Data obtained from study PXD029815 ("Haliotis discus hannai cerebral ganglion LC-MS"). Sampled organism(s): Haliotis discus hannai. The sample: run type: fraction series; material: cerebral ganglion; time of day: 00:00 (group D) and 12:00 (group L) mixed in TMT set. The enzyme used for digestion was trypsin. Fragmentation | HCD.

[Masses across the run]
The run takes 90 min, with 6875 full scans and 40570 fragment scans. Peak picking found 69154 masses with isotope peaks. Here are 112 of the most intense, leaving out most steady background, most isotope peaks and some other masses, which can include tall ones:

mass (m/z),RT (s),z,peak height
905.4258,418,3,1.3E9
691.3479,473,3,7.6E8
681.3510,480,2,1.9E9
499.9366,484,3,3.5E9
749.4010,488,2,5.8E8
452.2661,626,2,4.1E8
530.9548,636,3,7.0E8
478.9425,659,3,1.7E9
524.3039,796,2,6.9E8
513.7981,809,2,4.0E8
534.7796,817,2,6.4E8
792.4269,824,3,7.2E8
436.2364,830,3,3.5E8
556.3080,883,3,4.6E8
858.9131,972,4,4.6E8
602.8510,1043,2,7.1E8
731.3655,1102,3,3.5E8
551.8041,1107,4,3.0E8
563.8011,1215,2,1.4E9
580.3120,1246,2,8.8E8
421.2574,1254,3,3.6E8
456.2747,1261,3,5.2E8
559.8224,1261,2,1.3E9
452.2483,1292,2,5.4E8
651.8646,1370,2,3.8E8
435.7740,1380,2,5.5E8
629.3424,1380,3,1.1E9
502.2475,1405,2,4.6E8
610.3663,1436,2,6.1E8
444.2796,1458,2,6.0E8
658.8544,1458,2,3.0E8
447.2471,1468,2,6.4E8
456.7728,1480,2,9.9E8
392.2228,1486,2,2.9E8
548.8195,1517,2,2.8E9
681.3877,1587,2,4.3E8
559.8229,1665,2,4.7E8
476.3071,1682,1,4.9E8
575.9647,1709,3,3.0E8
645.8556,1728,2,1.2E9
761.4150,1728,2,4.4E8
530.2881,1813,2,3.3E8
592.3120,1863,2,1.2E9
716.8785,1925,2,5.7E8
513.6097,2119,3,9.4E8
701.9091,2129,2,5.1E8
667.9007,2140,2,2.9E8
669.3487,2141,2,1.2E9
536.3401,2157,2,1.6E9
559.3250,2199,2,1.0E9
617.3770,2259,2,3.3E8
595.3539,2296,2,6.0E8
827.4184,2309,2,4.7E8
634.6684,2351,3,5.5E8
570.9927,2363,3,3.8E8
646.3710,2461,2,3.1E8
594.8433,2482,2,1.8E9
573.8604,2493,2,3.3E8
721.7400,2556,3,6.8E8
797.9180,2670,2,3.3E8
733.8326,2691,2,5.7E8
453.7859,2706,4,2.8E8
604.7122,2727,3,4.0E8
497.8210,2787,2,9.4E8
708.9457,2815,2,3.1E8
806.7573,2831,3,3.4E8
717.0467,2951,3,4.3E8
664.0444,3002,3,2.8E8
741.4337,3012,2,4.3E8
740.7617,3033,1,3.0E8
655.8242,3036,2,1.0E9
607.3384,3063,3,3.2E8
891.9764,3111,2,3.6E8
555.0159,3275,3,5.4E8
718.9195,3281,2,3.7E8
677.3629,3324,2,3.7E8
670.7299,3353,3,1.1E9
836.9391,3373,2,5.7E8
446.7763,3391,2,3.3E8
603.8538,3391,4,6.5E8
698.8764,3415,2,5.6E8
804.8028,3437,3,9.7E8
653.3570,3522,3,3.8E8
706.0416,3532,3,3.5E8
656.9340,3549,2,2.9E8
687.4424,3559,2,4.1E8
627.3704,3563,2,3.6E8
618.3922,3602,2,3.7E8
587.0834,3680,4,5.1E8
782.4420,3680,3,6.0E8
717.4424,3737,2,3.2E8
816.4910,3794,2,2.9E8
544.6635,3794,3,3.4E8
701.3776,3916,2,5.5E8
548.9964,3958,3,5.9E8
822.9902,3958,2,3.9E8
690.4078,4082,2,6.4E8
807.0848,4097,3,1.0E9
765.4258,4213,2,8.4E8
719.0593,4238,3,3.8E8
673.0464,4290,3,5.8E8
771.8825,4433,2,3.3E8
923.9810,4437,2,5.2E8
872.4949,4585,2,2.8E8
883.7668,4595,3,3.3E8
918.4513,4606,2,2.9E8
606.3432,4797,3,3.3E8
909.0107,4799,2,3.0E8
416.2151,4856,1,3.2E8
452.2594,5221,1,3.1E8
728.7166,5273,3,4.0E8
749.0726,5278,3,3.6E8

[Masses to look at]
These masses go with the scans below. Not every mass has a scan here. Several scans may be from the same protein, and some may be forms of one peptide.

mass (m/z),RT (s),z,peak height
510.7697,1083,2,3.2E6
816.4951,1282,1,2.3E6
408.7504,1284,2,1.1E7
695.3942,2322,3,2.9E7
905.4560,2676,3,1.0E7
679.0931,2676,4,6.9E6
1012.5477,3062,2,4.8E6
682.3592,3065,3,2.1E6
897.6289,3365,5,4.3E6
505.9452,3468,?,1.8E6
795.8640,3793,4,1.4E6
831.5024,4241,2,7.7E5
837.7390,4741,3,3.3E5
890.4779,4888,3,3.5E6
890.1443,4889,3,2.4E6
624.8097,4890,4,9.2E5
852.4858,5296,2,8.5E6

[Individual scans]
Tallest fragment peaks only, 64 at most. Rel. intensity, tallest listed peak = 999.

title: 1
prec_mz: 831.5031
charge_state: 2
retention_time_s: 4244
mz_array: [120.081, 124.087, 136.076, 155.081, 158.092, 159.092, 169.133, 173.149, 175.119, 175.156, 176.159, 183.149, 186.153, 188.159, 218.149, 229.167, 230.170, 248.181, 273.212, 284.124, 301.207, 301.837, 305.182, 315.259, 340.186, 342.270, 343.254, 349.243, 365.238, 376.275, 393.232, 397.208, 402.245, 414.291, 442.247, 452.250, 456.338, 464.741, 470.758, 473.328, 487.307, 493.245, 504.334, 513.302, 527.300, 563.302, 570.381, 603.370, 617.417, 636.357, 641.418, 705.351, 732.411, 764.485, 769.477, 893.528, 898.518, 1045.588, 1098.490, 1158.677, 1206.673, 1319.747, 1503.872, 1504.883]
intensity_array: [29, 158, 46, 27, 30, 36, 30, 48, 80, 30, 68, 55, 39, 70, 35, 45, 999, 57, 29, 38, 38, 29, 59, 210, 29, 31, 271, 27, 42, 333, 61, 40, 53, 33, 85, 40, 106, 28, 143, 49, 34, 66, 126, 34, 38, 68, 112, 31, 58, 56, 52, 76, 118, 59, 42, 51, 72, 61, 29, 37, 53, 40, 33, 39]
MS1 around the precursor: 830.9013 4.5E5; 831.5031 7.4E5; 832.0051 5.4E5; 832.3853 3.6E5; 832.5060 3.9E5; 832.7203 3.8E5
Proposed peptides: {"[TMT6plex]-IINAQEFIQK[TMT6plex]": "99%"}
Source protein: Catalase (cat, A0A8K1T1K0, Haliotis discus)
Peak labels: F immonium 120.081, intact tag 230.170, a1 315.259, b1 343.254, y1 376.275, b2 456.338, y2-17 487.307, y2 504.334, b3 570.381, y3 617.417, b4 641.418, y4 764.485, b5 769.477, y5 893.528, b6 898.518, b7 1045.588, b8 1158.677, y8 1206.673, y9 1319.747

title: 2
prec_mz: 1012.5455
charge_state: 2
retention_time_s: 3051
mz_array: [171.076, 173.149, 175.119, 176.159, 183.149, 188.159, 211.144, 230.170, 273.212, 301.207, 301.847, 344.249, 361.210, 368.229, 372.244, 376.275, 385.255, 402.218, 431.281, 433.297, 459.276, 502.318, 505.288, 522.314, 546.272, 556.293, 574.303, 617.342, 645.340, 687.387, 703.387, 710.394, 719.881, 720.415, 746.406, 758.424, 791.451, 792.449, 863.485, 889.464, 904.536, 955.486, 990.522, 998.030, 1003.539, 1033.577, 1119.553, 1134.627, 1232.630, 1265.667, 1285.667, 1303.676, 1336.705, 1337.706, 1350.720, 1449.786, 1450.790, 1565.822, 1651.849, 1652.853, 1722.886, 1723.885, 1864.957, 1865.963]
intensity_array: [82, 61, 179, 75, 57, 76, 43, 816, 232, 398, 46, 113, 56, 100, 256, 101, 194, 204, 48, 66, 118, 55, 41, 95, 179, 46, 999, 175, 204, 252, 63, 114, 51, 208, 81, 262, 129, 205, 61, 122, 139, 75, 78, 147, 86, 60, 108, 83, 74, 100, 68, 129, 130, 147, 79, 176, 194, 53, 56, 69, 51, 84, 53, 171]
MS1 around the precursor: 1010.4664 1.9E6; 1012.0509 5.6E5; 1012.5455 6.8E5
Proposed peptides: {"[TMT6plex]-AASDIAMTELAPTHPIR picked at isotope +1": "99%"}
Source protein: 14-3-3 protein epsilon (A0A977THL8, Haliotis discus)
Peak labels: y1 175.119, int(PI-28) 183.149, int(PI) 211.144, intact tag 230.170, a1 273.212, b1 301.207, a2 344.249, y3-17 368.229, b2 372.244, y3 385.255, a3 431.281, b3 459.276, y4-17 505.288, y4 522.314, b4-18 556.293, b4 574.303, b5 687.387, y6-17 703.387, y6 720.415, b6 758.424, y7 791.451, y7 iso1 792.449, b7 889.464, y8 904.536, p-17^2 1003.539, y9 1033.577, b9 1119.553, y10 1134.627, b10 1232.630, y11 1265.667, b11-18 1285.667, b11 1303.676, y12 1336.705, y12 iso1 1337.706, y13 1449.786, y13 iso1 1450.790, y15 1651.849, y15 iso1 1652.853, y16 1722.886, y16 iso1 1723.885

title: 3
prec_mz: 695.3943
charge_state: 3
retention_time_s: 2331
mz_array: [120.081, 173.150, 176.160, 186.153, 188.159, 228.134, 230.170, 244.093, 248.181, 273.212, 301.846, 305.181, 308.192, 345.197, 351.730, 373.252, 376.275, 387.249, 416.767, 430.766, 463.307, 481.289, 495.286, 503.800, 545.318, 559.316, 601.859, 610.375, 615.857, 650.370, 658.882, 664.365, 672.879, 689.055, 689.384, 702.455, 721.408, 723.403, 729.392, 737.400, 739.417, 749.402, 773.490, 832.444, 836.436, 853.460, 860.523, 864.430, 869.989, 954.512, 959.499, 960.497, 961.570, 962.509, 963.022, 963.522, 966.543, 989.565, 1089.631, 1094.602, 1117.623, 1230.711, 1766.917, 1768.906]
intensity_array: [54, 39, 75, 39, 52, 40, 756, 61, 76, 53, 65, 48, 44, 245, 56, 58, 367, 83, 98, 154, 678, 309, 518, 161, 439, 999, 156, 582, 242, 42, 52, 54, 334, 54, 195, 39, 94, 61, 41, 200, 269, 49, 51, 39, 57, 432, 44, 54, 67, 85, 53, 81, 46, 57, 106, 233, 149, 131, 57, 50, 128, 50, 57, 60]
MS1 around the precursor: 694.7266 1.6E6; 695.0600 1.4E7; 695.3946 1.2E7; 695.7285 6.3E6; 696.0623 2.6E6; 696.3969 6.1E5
Proposed peptides: {"[TMT6plex]-DK[TMT6plex]ASEQLNEFSK[TMT6plex] picked at isotope +1": "99%"}
Source protein: Catalase (cat, A0A8K1T1K0, Haliotis discus)
Peak labels: F immonium 120.081, int(LN) 228.134, intact tag 230.170, int(NE) 244.093, b1 345.197, b2^2 351.730, y1 376.275, b3^2 387.249, b4^2 430.766, y2 463.307, b5^2 495.286, b6^2 559.316, y3 610.375, b7^2 615.857, b8-17^2 664.365, b8^2 672.879, p-18^3 689.055, p-17^3 689.384, b2 702.455, y4-18 721.408, b9^2 737.400, y4 739.417, b3 773.490, y5-17 836.436, y5 853.460, b4 860.523, y11^2 869.989, a5 961.570, y6 966.543, b5 989.565, a6 1089.631, y7 1094.602, b6 1117.623, b7 1230.711

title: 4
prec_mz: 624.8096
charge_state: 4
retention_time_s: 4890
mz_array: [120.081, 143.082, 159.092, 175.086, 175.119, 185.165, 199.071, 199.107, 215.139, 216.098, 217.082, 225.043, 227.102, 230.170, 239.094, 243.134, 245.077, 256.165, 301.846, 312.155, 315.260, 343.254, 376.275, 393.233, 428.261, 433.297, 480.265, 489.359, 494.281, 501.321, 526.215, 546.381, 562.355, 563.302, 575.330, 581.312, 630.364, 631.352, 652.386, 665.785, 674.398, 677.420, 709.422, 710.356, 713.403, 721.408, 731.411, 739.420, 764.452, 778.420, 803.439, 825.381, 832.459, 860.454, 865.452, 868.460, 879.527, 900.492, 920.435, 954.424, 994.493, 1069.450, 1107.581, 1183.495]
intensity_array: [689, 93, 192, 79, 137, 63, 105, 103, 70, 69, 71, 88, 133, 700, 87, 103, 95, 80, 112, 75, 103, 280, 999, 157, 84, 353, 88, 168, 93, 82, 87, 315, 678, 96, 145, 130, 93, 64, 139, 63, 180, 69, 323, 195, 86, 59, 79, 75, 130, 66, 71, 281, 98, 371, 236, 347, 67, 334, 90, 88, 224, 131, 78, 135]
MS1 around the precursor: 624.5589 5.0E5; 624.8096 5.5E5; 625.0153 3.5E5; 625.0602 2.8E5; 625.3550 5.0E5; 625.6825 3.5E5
Proposed peptides: {"[TMT6plex]-YSTEDEDNFSQAGIFWK[TMT6plex] picked at isotope +1": "99%"}
Source protein: Catalase (cat, A0A8K1T1K0, Haliotis discus)
Peak labels: F immonium 120.081, W immonium 159.092, intact tag 230.170, y1 376.275, b1 393.233, b2 480.265, y2 562.355, b3-18 563.302, b3 581.312, y3 709.422, b4 710.356, b5 825.381, y5 879.527, b6 954.424, b7 1069.450, b8 1183.495

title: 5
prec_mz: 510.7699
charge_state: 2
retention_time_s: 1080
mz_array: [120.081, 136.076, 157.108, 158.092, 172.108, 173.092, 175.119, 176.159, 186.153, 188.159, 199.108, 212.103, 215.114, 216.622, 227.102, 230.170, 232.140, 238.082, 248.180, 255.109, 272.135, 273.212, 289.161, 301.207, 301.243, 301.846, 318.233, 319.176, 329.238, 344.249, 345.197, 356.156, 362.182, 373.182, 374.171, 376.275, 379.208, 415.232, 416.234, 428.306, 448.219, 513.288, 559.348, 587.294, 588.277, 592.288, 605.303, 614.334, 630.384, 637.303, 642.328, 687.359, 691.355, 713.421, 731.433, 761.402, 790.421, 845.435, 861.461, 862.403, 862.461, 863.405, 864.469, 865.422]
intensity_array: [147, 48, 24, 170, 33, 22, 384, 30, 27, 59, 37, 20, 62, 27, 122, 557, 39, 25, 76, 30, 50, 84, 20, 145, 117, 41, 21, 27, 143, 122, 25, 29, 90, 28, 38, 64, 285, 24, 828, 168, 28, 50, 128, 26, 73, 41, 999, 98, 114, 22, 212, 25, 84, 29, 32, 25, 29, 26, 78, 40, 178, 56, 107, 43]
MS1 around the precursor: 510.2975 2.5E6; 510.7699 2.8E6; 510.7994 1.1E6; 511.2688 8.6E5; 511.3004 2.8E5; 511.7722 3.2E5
Proposed peptides: {"[TMT6plex]-ADPEFGR": "99%"}
Source protein: Catalase (cat, A0A8K1T1K0, Haliotis discus)
Peak labels: F immonium 120.081, y1-18 157.108, y1-17 158.092, y1 175.119, int(PE-28) 199.108, y2-17 215.114, int(PE) 227.102, intact tag 230.170, y2 232.140, a1 273.212, b1 301.207, y3-17 362.182, int(PEF) 374.171, y3 379.208, b2 416.234, b3 513.288, y5-18 587.294, y5-17 588.277, y5 605.303, a4 614.334, b4 642.328

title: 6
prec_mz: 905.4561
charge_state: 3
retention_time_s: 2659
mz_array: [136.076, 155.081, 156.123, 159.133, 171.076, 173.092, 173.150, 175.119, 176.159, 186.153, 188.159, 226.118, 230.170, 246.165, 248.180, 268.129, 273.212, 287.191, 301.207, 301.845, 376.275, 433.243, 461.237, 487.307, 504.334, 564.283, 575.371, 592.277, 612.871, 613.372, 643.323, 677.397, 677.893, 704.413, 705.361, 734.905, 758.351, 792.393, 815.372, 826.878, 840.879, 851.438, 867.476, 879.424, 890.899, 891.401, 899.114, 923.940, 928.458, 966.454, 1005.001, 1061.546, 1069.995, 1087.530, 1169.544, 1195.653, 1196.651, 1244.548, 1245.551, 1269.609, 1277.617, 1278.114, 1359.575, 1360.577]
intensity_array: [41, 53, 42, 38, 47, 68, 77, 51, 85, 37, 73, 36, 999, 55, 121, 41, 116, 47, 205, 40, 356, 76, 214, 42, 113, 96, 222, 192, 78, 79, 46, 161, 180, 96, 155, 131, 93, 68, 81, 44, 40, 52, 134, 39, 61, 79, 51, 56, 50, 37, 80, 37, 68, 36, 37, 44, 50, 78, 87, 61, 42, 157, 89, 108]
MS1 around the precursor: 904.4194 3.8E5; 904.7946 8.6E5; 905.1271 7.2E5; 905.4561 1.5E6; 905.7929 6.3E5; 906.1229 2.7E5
Proposed peptides: {"[TMT6plex]-AC[Carbamidomethyl]MLSSSYDDEK[TMT6plex]YEAQK[TMT6plex] picked at isotope +2": "99%"}
Source protein: Aquaporin 4.2-like protein (A0A7S4ZE72, Haliotis discus)
Peak labels: Y immonium 136.076, intact tag 230.170, a1 273.212, b1 301.207, y1 376.275, a2 433.243, b2 461.237, y2-17 487.307, y2 504.334, a3 564.283, y3 575.371, b3 592.277, y6^2 612.871, y6^2 iso1 613.372, y7^2 677.397, y7^2 iso1 677.893, y4 704.413, b4 705.361, y8^2 734.905, b5 792.393, y5 867.476, b6 879.424, p-17^3 899.114, b7 966.454, b9 1244.548, b9 iso1 1245.551, b10 1359.575, b10 iso1 1360.577

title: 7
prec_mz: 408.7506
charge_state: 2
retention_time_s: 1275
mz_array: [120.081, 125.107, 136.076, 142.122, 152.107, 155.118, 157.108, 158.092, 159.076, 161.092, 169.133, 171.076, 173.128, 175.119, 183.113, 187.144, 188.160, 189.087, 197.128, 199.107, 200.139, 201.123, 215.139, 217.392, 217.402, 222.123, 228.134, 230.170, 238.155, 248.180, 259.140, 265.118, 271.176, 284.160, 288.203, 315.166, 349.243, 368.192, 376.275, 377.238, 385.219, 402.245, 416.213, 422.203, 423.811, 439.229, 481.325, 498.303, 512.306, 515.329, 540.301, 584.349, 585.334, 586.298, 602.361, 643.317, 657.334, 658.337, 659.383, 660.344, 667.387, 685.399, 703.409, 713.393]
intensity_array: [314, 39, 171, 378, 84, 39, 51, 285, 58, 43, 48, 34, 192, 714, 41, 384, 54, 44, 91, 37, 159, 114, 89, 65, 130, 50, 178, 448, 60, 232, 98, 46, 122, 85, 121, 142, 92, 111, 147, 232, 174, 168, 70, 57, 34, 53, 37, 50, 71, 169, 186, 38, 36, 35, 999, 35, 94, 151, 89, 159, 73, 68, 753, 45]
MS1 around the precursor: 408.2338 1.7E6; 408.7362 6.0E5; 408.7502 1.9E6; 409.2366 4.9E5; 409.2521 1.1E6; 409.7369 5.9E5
Proposed peptides: {"ITSLNLR": "99%"}
Source protein: Acetylcholine binding protein 2 (B3SNJ8, Haliotis discus)
Peak labels: y1-18 157.108, y1-17 158.092, int(TS-28) 161.092, int(TS-18) 171.076, int(SL-28) 173.128, y1 175.119, int(SL-18) 183.113, a2 187.144, int(TS) 189.087, b2-18 197.128, int(LN-28) 200.139, int(SL) 201.123, b2 215.139, int(LN) 228.134, y2-17 271.176, b3-18 284.160, y2 288.203, int(SLN) 315.166, y3-17 385.219, y3 402.245, int(TSLN) 416.213, y4-17 498.303, y4 515.329, y5-18 584.349, y5-17 585.334, y5 602.361, y6-18 685.399, y6 703.409

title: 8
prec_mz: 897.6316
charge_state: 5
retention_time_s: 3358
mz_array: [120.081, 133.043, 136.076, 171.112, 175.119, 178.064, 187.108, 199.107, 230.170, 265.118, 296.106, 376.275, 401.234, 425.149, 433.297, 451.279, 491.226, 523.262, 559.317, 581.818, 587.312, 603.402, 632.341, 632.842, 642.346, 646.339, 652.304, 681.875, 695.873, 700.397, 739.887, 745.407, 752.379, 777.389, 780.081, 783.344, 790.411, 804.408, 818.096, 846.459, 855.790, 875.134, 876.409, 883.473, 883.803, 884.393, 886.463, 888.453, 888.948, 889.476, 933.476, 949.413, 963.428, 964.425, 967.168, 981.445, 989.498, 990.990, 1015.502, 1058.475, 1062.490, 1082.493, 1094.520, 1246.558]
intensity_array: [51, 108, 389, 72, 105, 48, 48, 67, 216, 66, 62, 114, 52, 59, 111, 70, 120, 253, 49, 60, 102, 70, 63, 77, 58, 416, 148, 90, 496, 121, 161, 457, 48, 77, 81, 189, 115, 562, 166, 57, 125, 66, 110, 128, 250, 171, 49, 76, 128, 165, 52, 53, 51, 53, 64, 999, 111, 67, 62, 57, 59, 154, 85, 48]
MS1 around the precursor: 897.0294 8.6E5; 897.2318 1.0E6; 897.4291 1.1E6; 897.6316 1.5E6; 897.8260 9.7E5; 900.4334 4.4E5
Proposed peptides: unassigned

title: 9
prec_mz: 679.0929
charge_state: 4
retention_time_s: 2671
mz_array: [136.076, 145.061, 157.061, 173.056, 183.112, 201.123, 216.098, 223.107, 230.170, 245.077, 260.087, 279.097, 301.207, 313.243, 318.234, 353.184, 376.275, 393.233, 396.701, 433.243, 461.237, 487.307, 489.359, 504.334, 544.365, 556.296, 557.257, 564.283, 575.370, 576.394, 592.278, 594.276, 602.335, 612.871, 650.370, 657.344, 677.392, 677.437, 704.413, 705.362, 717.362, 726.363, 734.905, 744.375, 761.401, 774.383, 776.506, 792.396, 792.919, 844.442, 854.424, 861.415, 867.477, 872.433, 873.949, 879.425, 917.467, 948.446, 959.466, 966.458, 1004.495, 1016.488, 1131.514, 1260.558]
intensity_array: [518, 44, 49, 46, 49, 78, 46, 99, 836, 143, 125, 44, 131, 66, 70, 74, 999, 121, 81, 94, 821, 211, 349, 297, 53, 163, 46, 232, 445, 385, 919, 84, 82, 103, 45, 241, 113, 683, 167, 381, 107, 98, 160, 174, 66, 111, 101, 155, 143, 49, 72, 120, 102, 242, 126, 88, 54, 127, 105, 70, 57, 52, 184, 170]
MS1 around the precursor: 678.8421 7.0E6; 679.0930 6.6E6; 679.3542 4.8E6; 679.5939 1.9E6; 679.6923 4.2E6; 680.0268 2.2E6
Proposed peptides: {"[TMT6plex]-AC[Carbamidomethyl]MLSSSYDDEK[TMT6plex]YEAQK[TMT6plex] picked at isotope +1": "99%"}
Source protein: Aquaporin 4.2-like protein (A0A7S4ZE72, Haliotis discus)
Peak labels: Y immonium 136.076, int(LS-18) 183.112, int(LS) 201.123, intact tag 230.170, int(DE) 245.077, int(YD) 279.097, b1 301.207, y1 376.275, a2 433.243, b2 461.237, y2-17 487.307, y2 504.334, a3 564.283, y3 575.370, b3 592.278, int(DEK[TMT6plex]) 602.335, y6^2 612.871, int(EK[TMT6plex]Y) 650.370, y7^2 677.392, y4 704.413, b4 705.362, int(DDEK[TMT6plex]) 717.362, y8^2 734.905, b5-18 774.383, b5 792.396, b6-18 861.415, y5 867.477, y10^2 873.949, b6 879.425, y11^2 917.467, b7-18 948.446, b7 966.458, y13^2 1004.495

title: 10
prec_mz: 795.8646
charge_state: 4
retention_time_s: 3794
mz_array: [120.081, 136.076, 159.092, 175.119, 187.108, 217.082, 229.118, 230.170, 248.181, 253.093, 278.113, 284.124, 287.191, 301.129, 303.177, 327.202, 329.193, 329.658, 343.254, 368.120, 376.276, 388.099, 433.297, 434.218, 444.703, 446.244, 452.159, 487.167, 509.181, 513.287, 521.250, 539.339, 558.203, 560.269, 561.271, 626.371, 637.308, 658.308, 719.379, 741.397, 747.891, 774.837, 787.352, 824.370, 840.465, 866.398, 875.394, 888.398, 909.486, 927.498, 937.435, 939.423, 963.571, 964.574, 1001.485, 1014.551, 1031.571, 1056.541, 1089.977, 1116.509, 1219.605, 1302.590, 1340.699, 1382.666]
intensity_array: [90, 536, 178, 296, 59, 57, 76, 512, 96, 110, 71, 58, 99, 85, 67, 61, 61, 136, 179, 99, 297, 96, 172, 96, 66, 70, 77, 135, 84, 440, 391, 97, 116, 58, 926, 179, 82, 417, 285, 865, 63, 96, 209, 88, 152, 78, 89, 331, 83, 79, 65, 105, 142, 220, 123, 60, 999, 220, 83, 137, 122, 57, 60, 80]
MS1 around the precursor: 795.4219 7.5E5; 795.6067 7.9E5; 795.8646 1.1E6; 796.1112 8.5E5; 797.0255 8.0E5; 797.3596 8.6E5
Proposed peptides: {"[TMT6plex]-GPEIDVSEYYHDN[Deamidated]QWDITEHSMQR picked at isotope +1": "85%"}
Source protein: Acetylcholine binding protein 2 (B3SNJ8, Haliotis discus)
Peak labels: Y immonium 136.076, W immonium 159.092, y1 175.119, int(VS) 187.108, int(SE) 217.082, int(ID) 229.118, intact tag 230.170, int(HD) 253.093, b1 287.191, int(YH) 301.129, y2 303.177, y5^2 329.658, int(HDN[Deamidated]) 368.120, y3 434.218, y7^2 444.703, b3 513.287, y4 521.250, b4 626.371, y5 658.308, b5 741.397, y6 787.352, b6 840.465, b13^2 875.394, y7 888.398, b7-18 909.486, b7 927.498, b14^2 939.423, y8 1001.485, b8 1056.541, b16^2 1089.977, y9 1116.509, b9 1219.605, y10 1302.590, b10 1382.666

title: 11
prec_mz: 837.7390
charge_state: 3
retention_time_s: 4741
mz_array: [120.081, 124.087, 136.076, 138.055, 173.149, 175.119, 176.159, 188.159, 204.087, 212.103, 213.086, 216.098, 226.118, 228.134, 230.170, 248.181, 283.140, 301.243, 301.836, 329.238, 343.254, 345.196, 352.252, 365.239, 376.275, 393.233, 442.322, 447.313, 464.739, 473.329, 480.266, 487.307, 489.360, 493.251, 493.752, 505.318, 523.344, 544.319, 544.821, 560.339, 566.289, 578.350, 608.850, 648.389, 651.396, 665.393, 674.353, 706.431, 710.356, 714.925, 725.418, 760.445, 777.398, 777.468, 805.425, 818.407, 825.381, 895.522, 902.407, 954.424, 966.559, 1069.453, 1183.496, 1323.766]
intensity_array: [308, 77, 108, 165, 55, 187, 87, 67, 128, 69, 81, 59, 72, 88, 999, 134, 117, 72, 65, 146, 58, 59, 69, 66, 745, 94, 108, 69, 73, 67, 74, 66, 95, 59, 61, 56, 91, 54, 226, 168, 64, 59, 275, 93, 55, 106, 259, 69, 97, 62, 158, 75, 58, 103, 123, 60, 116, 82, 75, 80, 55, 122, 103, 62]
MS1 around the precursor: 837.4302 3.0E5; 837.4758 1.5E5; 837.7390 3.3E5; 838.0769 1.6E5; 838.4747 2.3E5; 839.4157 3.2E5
Proposed peptides: {"[TMT6plex]-YSTEDEDNFSQAGIFW[Oxidation]K[TMT6plex]": "90%"}
Source protein: Catalase (cat, A0A8K1T1K0, Haliotis discus)
Peak labels: F immonium 120.081, Y immonium 136.076, intact tag 230.170, a1 365.239, y1 376.275, b1 393.233, b2 480.266, y2-18 560.339, y2 578.350, b4 710.356, y3 725.418, b5 825.381, y5 895.522, b6 954.424, y6 966.559, b7 1069.453, b8 1183.496

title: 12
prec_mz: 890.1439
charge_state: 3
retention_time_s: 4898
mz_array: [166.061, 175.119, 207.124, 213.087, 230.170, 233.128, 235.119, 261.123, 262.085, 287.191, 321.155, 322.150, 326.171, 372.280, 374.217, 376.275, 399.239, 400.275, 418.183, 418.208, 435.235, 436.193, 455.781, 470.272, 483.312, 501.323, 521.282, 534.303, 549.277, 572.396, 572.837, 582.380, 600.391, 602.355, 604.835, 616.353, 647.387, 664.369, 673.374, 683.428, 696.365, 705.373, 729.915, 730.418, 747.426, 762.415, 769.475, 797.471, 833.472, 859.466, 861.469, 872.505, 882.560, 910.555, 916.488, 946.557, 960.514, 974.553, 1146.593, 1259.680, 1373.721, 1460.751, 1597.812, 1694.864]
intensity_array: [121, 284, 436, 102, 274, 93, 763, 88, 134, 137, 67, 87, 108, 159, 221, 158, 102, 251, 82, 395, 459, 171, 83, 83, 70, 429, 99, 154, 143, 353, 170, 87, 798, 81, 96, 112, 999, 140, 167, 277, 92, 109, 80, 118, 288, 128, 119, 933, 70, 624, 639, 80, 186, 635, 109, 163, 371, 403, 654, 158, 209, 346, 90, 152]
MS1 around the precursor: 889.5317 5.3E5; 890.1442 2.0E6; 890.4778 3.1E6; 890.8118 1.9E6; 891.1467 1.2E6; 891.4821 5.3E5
Proposed peptides: {"[TMT6plex]-GITVM[Oxidation]NLPHSNIWTPDIVPYR": "99%"}
Source protein: Acetylcholine binding protein 2 (B3SNJ8, Haliotis discus)
Peak labels: y1 175.119, int(PH-28) 207.124, int(PD) 213.087, intact tag 230.170, int(PY-28) 233.128, int(PH) 235.119, int(PY) 261.123, int(M[Oxidation]N) 262.085, b1 287.191, y2-17 321.155, int(PHS) 322.150, int(PDI) 326.171, a2 372.280, b2 400.275, y3-17 418.208, y3 435.235, int(PHSN) 436.193, b3-18 483.312, b3 501.323, y4 534.303, int(PHSNI) 549.277, a4 572.396, b4-18 582.380, b4 600.391, b9^2 604.835, y5 647.387, b5-64 683.428, b11-18^2 696.365, b11^2 705.373, b5 747.426, y6 762.415, b6-64 797.471, a6 833.472, y7 859.466, b6 861.469, b7-64 910.555, a7 946.557, y8 960.514, b7 974.553, y9 1146.593, y10 1259.680, y11 1373.721, y12 1460.751, y13 1597.812, y14 1694.864

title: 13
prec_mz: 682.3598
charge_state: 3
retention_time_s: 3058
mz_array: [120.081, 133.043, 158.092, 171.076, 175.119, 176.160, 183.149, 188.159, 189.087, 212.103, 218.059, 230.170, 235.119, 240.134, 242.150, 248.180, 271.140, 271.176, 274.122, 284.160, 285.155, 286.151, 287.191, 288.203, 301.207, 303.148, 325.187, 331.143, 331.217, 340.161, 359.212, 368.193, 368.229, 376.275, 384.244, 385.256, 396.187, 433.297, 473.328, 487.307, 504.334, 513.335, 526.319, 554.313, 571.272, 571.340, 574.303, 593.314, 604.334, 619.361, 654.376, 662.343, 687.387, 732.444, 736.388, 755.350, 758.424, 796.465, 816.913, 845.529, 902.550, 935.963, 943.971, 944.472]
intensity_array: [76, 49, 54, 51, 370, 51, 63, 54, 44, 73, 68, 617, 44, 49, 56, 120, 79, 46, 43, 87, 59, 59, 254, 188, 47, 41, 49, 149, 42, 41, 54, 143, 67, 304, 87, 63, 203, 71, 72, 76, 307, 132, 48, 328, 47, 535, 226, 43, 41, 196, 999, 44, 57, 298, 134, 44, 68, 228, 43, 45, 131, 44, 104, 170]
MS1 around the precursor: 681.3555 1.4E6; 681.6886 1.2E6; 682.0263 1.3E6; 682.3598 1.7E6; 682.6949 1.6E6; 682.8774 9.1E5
Proposed peptides: {"[TMT6plex]-AASDIAMTELAPTHPIR, carrying a sodium ion in place of a proton (+21.982 Da) at an undetermined site": "40%"}
Source protein: 14-3-3 protein epsilon (A0A977THL8, Haliotis discus), if the peptide is right
Peak labels: y1-17 158.092, y1 175.119, intact tag 230.170, y2-17 271.176, y2 288.203, b1 301.207, y3-17 368.229, y3 385.256, b4 574.303, b5 687.387, y13^2 736.388, b6 758.424

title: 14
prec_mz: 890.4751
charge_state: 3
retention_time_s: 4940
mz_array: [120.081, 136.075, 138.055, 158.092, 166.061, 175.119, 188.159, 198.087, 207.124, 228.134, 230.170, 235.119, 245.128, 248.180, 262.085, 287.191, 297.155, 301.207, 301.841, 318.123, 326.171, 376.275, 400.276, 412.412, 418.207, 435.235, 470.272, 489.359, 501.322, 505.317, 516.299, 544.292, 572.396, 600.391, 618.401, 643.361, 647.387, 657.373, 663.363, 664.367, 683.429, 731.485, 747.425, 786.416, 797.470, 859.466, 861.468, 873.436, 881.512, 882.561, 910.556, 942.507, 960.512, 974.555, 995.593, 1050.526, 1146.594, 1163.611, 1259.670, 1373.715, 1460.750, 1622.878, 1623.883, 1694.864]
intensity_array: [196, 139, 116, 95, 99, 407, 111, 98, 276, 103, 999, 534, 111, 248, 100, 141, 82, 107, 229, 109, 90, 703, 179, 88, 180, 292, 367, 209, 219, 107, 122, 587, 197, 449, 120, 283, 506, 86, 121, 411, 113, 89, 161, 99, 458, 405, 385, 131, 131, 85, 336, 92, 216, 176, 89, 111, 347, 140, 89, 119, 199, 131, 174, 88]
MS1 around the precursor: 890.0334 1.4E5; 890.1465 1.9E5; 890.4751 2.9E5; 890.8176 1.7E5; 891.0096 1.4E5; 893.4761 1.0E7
Proposed peptides: {"[TMT6plex]-GITVM[Oxidation]NLPHSNIWTPDIVPYR picked at isotope +1": "99%"}
Source protein: Acetylcholine binding protein 2 (B3SNJ8, Haliotis discus)
Peak labels: Y immonium 136.075, y1-17 158.092, y1 175.119, intact tag 230.170, b1 287.191, int(PDI) 326.171, b2 400.276, y3-17 418.207, y3 435.235, b3 501.322, a4 572.396, b4 600.391, y5 647.387, b5-64 683.429, b5 747.425, b6-64 797.470, y7 859.466, b6 861.468, b7-64 910.556, y8-18 942.507, y8 960.512, b7 974.555, y9 1146.594, y10 1259.670, y11 1373.715, y12 1460.750, y14 1694.864

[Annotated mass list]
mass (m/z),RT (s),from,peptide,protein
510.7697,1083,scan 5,[TMT6plex]-ADPEFGR,cat
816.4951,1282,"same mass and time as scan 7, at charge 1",ITSLNLR,Acetylcholine binding protein 2 (B3SNJ8)
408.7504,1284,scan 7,ITSLNLR,Acetylcholine binding protein 2 (B3SNJ8)
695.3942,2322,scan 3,[TMT6plex]-DK[TMT6plex]ASEQLNEFSK[TMT6plex] picked at isotope +1,cat
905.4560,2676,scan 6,[TMT6plex]-AC[Carbamidomethyl]MLSSSYDDEK[TMT6plex]YEAQK[TMT6plex] picked at isotope +2,Aquaporin 4.2-like protein (A0A7S4ZE72)
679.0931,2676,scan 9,[TMT6plex]-AC[Carbamidomethyl]MLSSSYDDEK[TMT6plex]YEAQK[TMT6plex] picked at isotope +1,Aquaporin 4.2-like protein (A0A7S4ZE72)
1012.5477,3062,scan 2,[TMT6plex]-AASDIAMTELAPTHPIR picked at isotope +1,14-3-3 protein epsilon (A0A977THL8)
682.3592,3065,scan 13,"[TMT6plex]-AASDIAMTELAPTHPIR and a sodium ion in place of a proton (+21.982 Da), position not fixed by the fragments (only a guess)","14-3-3 protein epsilon (A0A977THL8), if the peptide is right"
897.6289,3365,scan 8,unknown,-
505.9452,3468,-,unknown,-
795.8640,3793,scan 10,[TMT6plex]-GPEIDVSEYYHDN[Deamidated]QWDITEHSMQR picked at isotope +1,Acetylcholine binding protein 2 (B3SNJ8)
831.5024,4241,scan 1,[TMT6plex]-IINAQEFIQK[TMT6plex],cat
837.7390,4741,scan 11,[TMT6plex]-YSTEDEDNFSQAGIFW[Oxidation]K[TMT6plex],cat
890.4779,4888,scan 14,[TMT6plex]-GITVM[Oxidation]NLPHSNIWTPDIVPYR picked at isotope +1,Acetylcholine binding protein 2 (B3SNJ8)
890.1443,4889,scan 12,[TMT6plex]-GITVM[Oxidation]NLPHSNIWTPDIVPYR,Acetylcholine binding protein 2 (B3SNJ8)
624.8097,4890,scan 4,[TMT6plex]-YSTEDEDNFSQAGIFWK[TMT6plex] picked at isotope +1,cat
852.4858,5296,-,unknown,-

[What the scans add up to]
- Scans 1, 3, 4, 5 and 11: 4 peptides of Catalase (cat, A0A8K1T1K0, Haliotis discus). These scans cover residues 5-16, 429-445, 464-473 and 482-488 of its 501 residues.
- Scans 7, 10, 12 and 14: 3 peptides of Acetylcholine binding protein 2 (B3SNJ8, Haliotis discus). These scans cover residues 65-71, 99-119 and 182-205 of its 240 residues.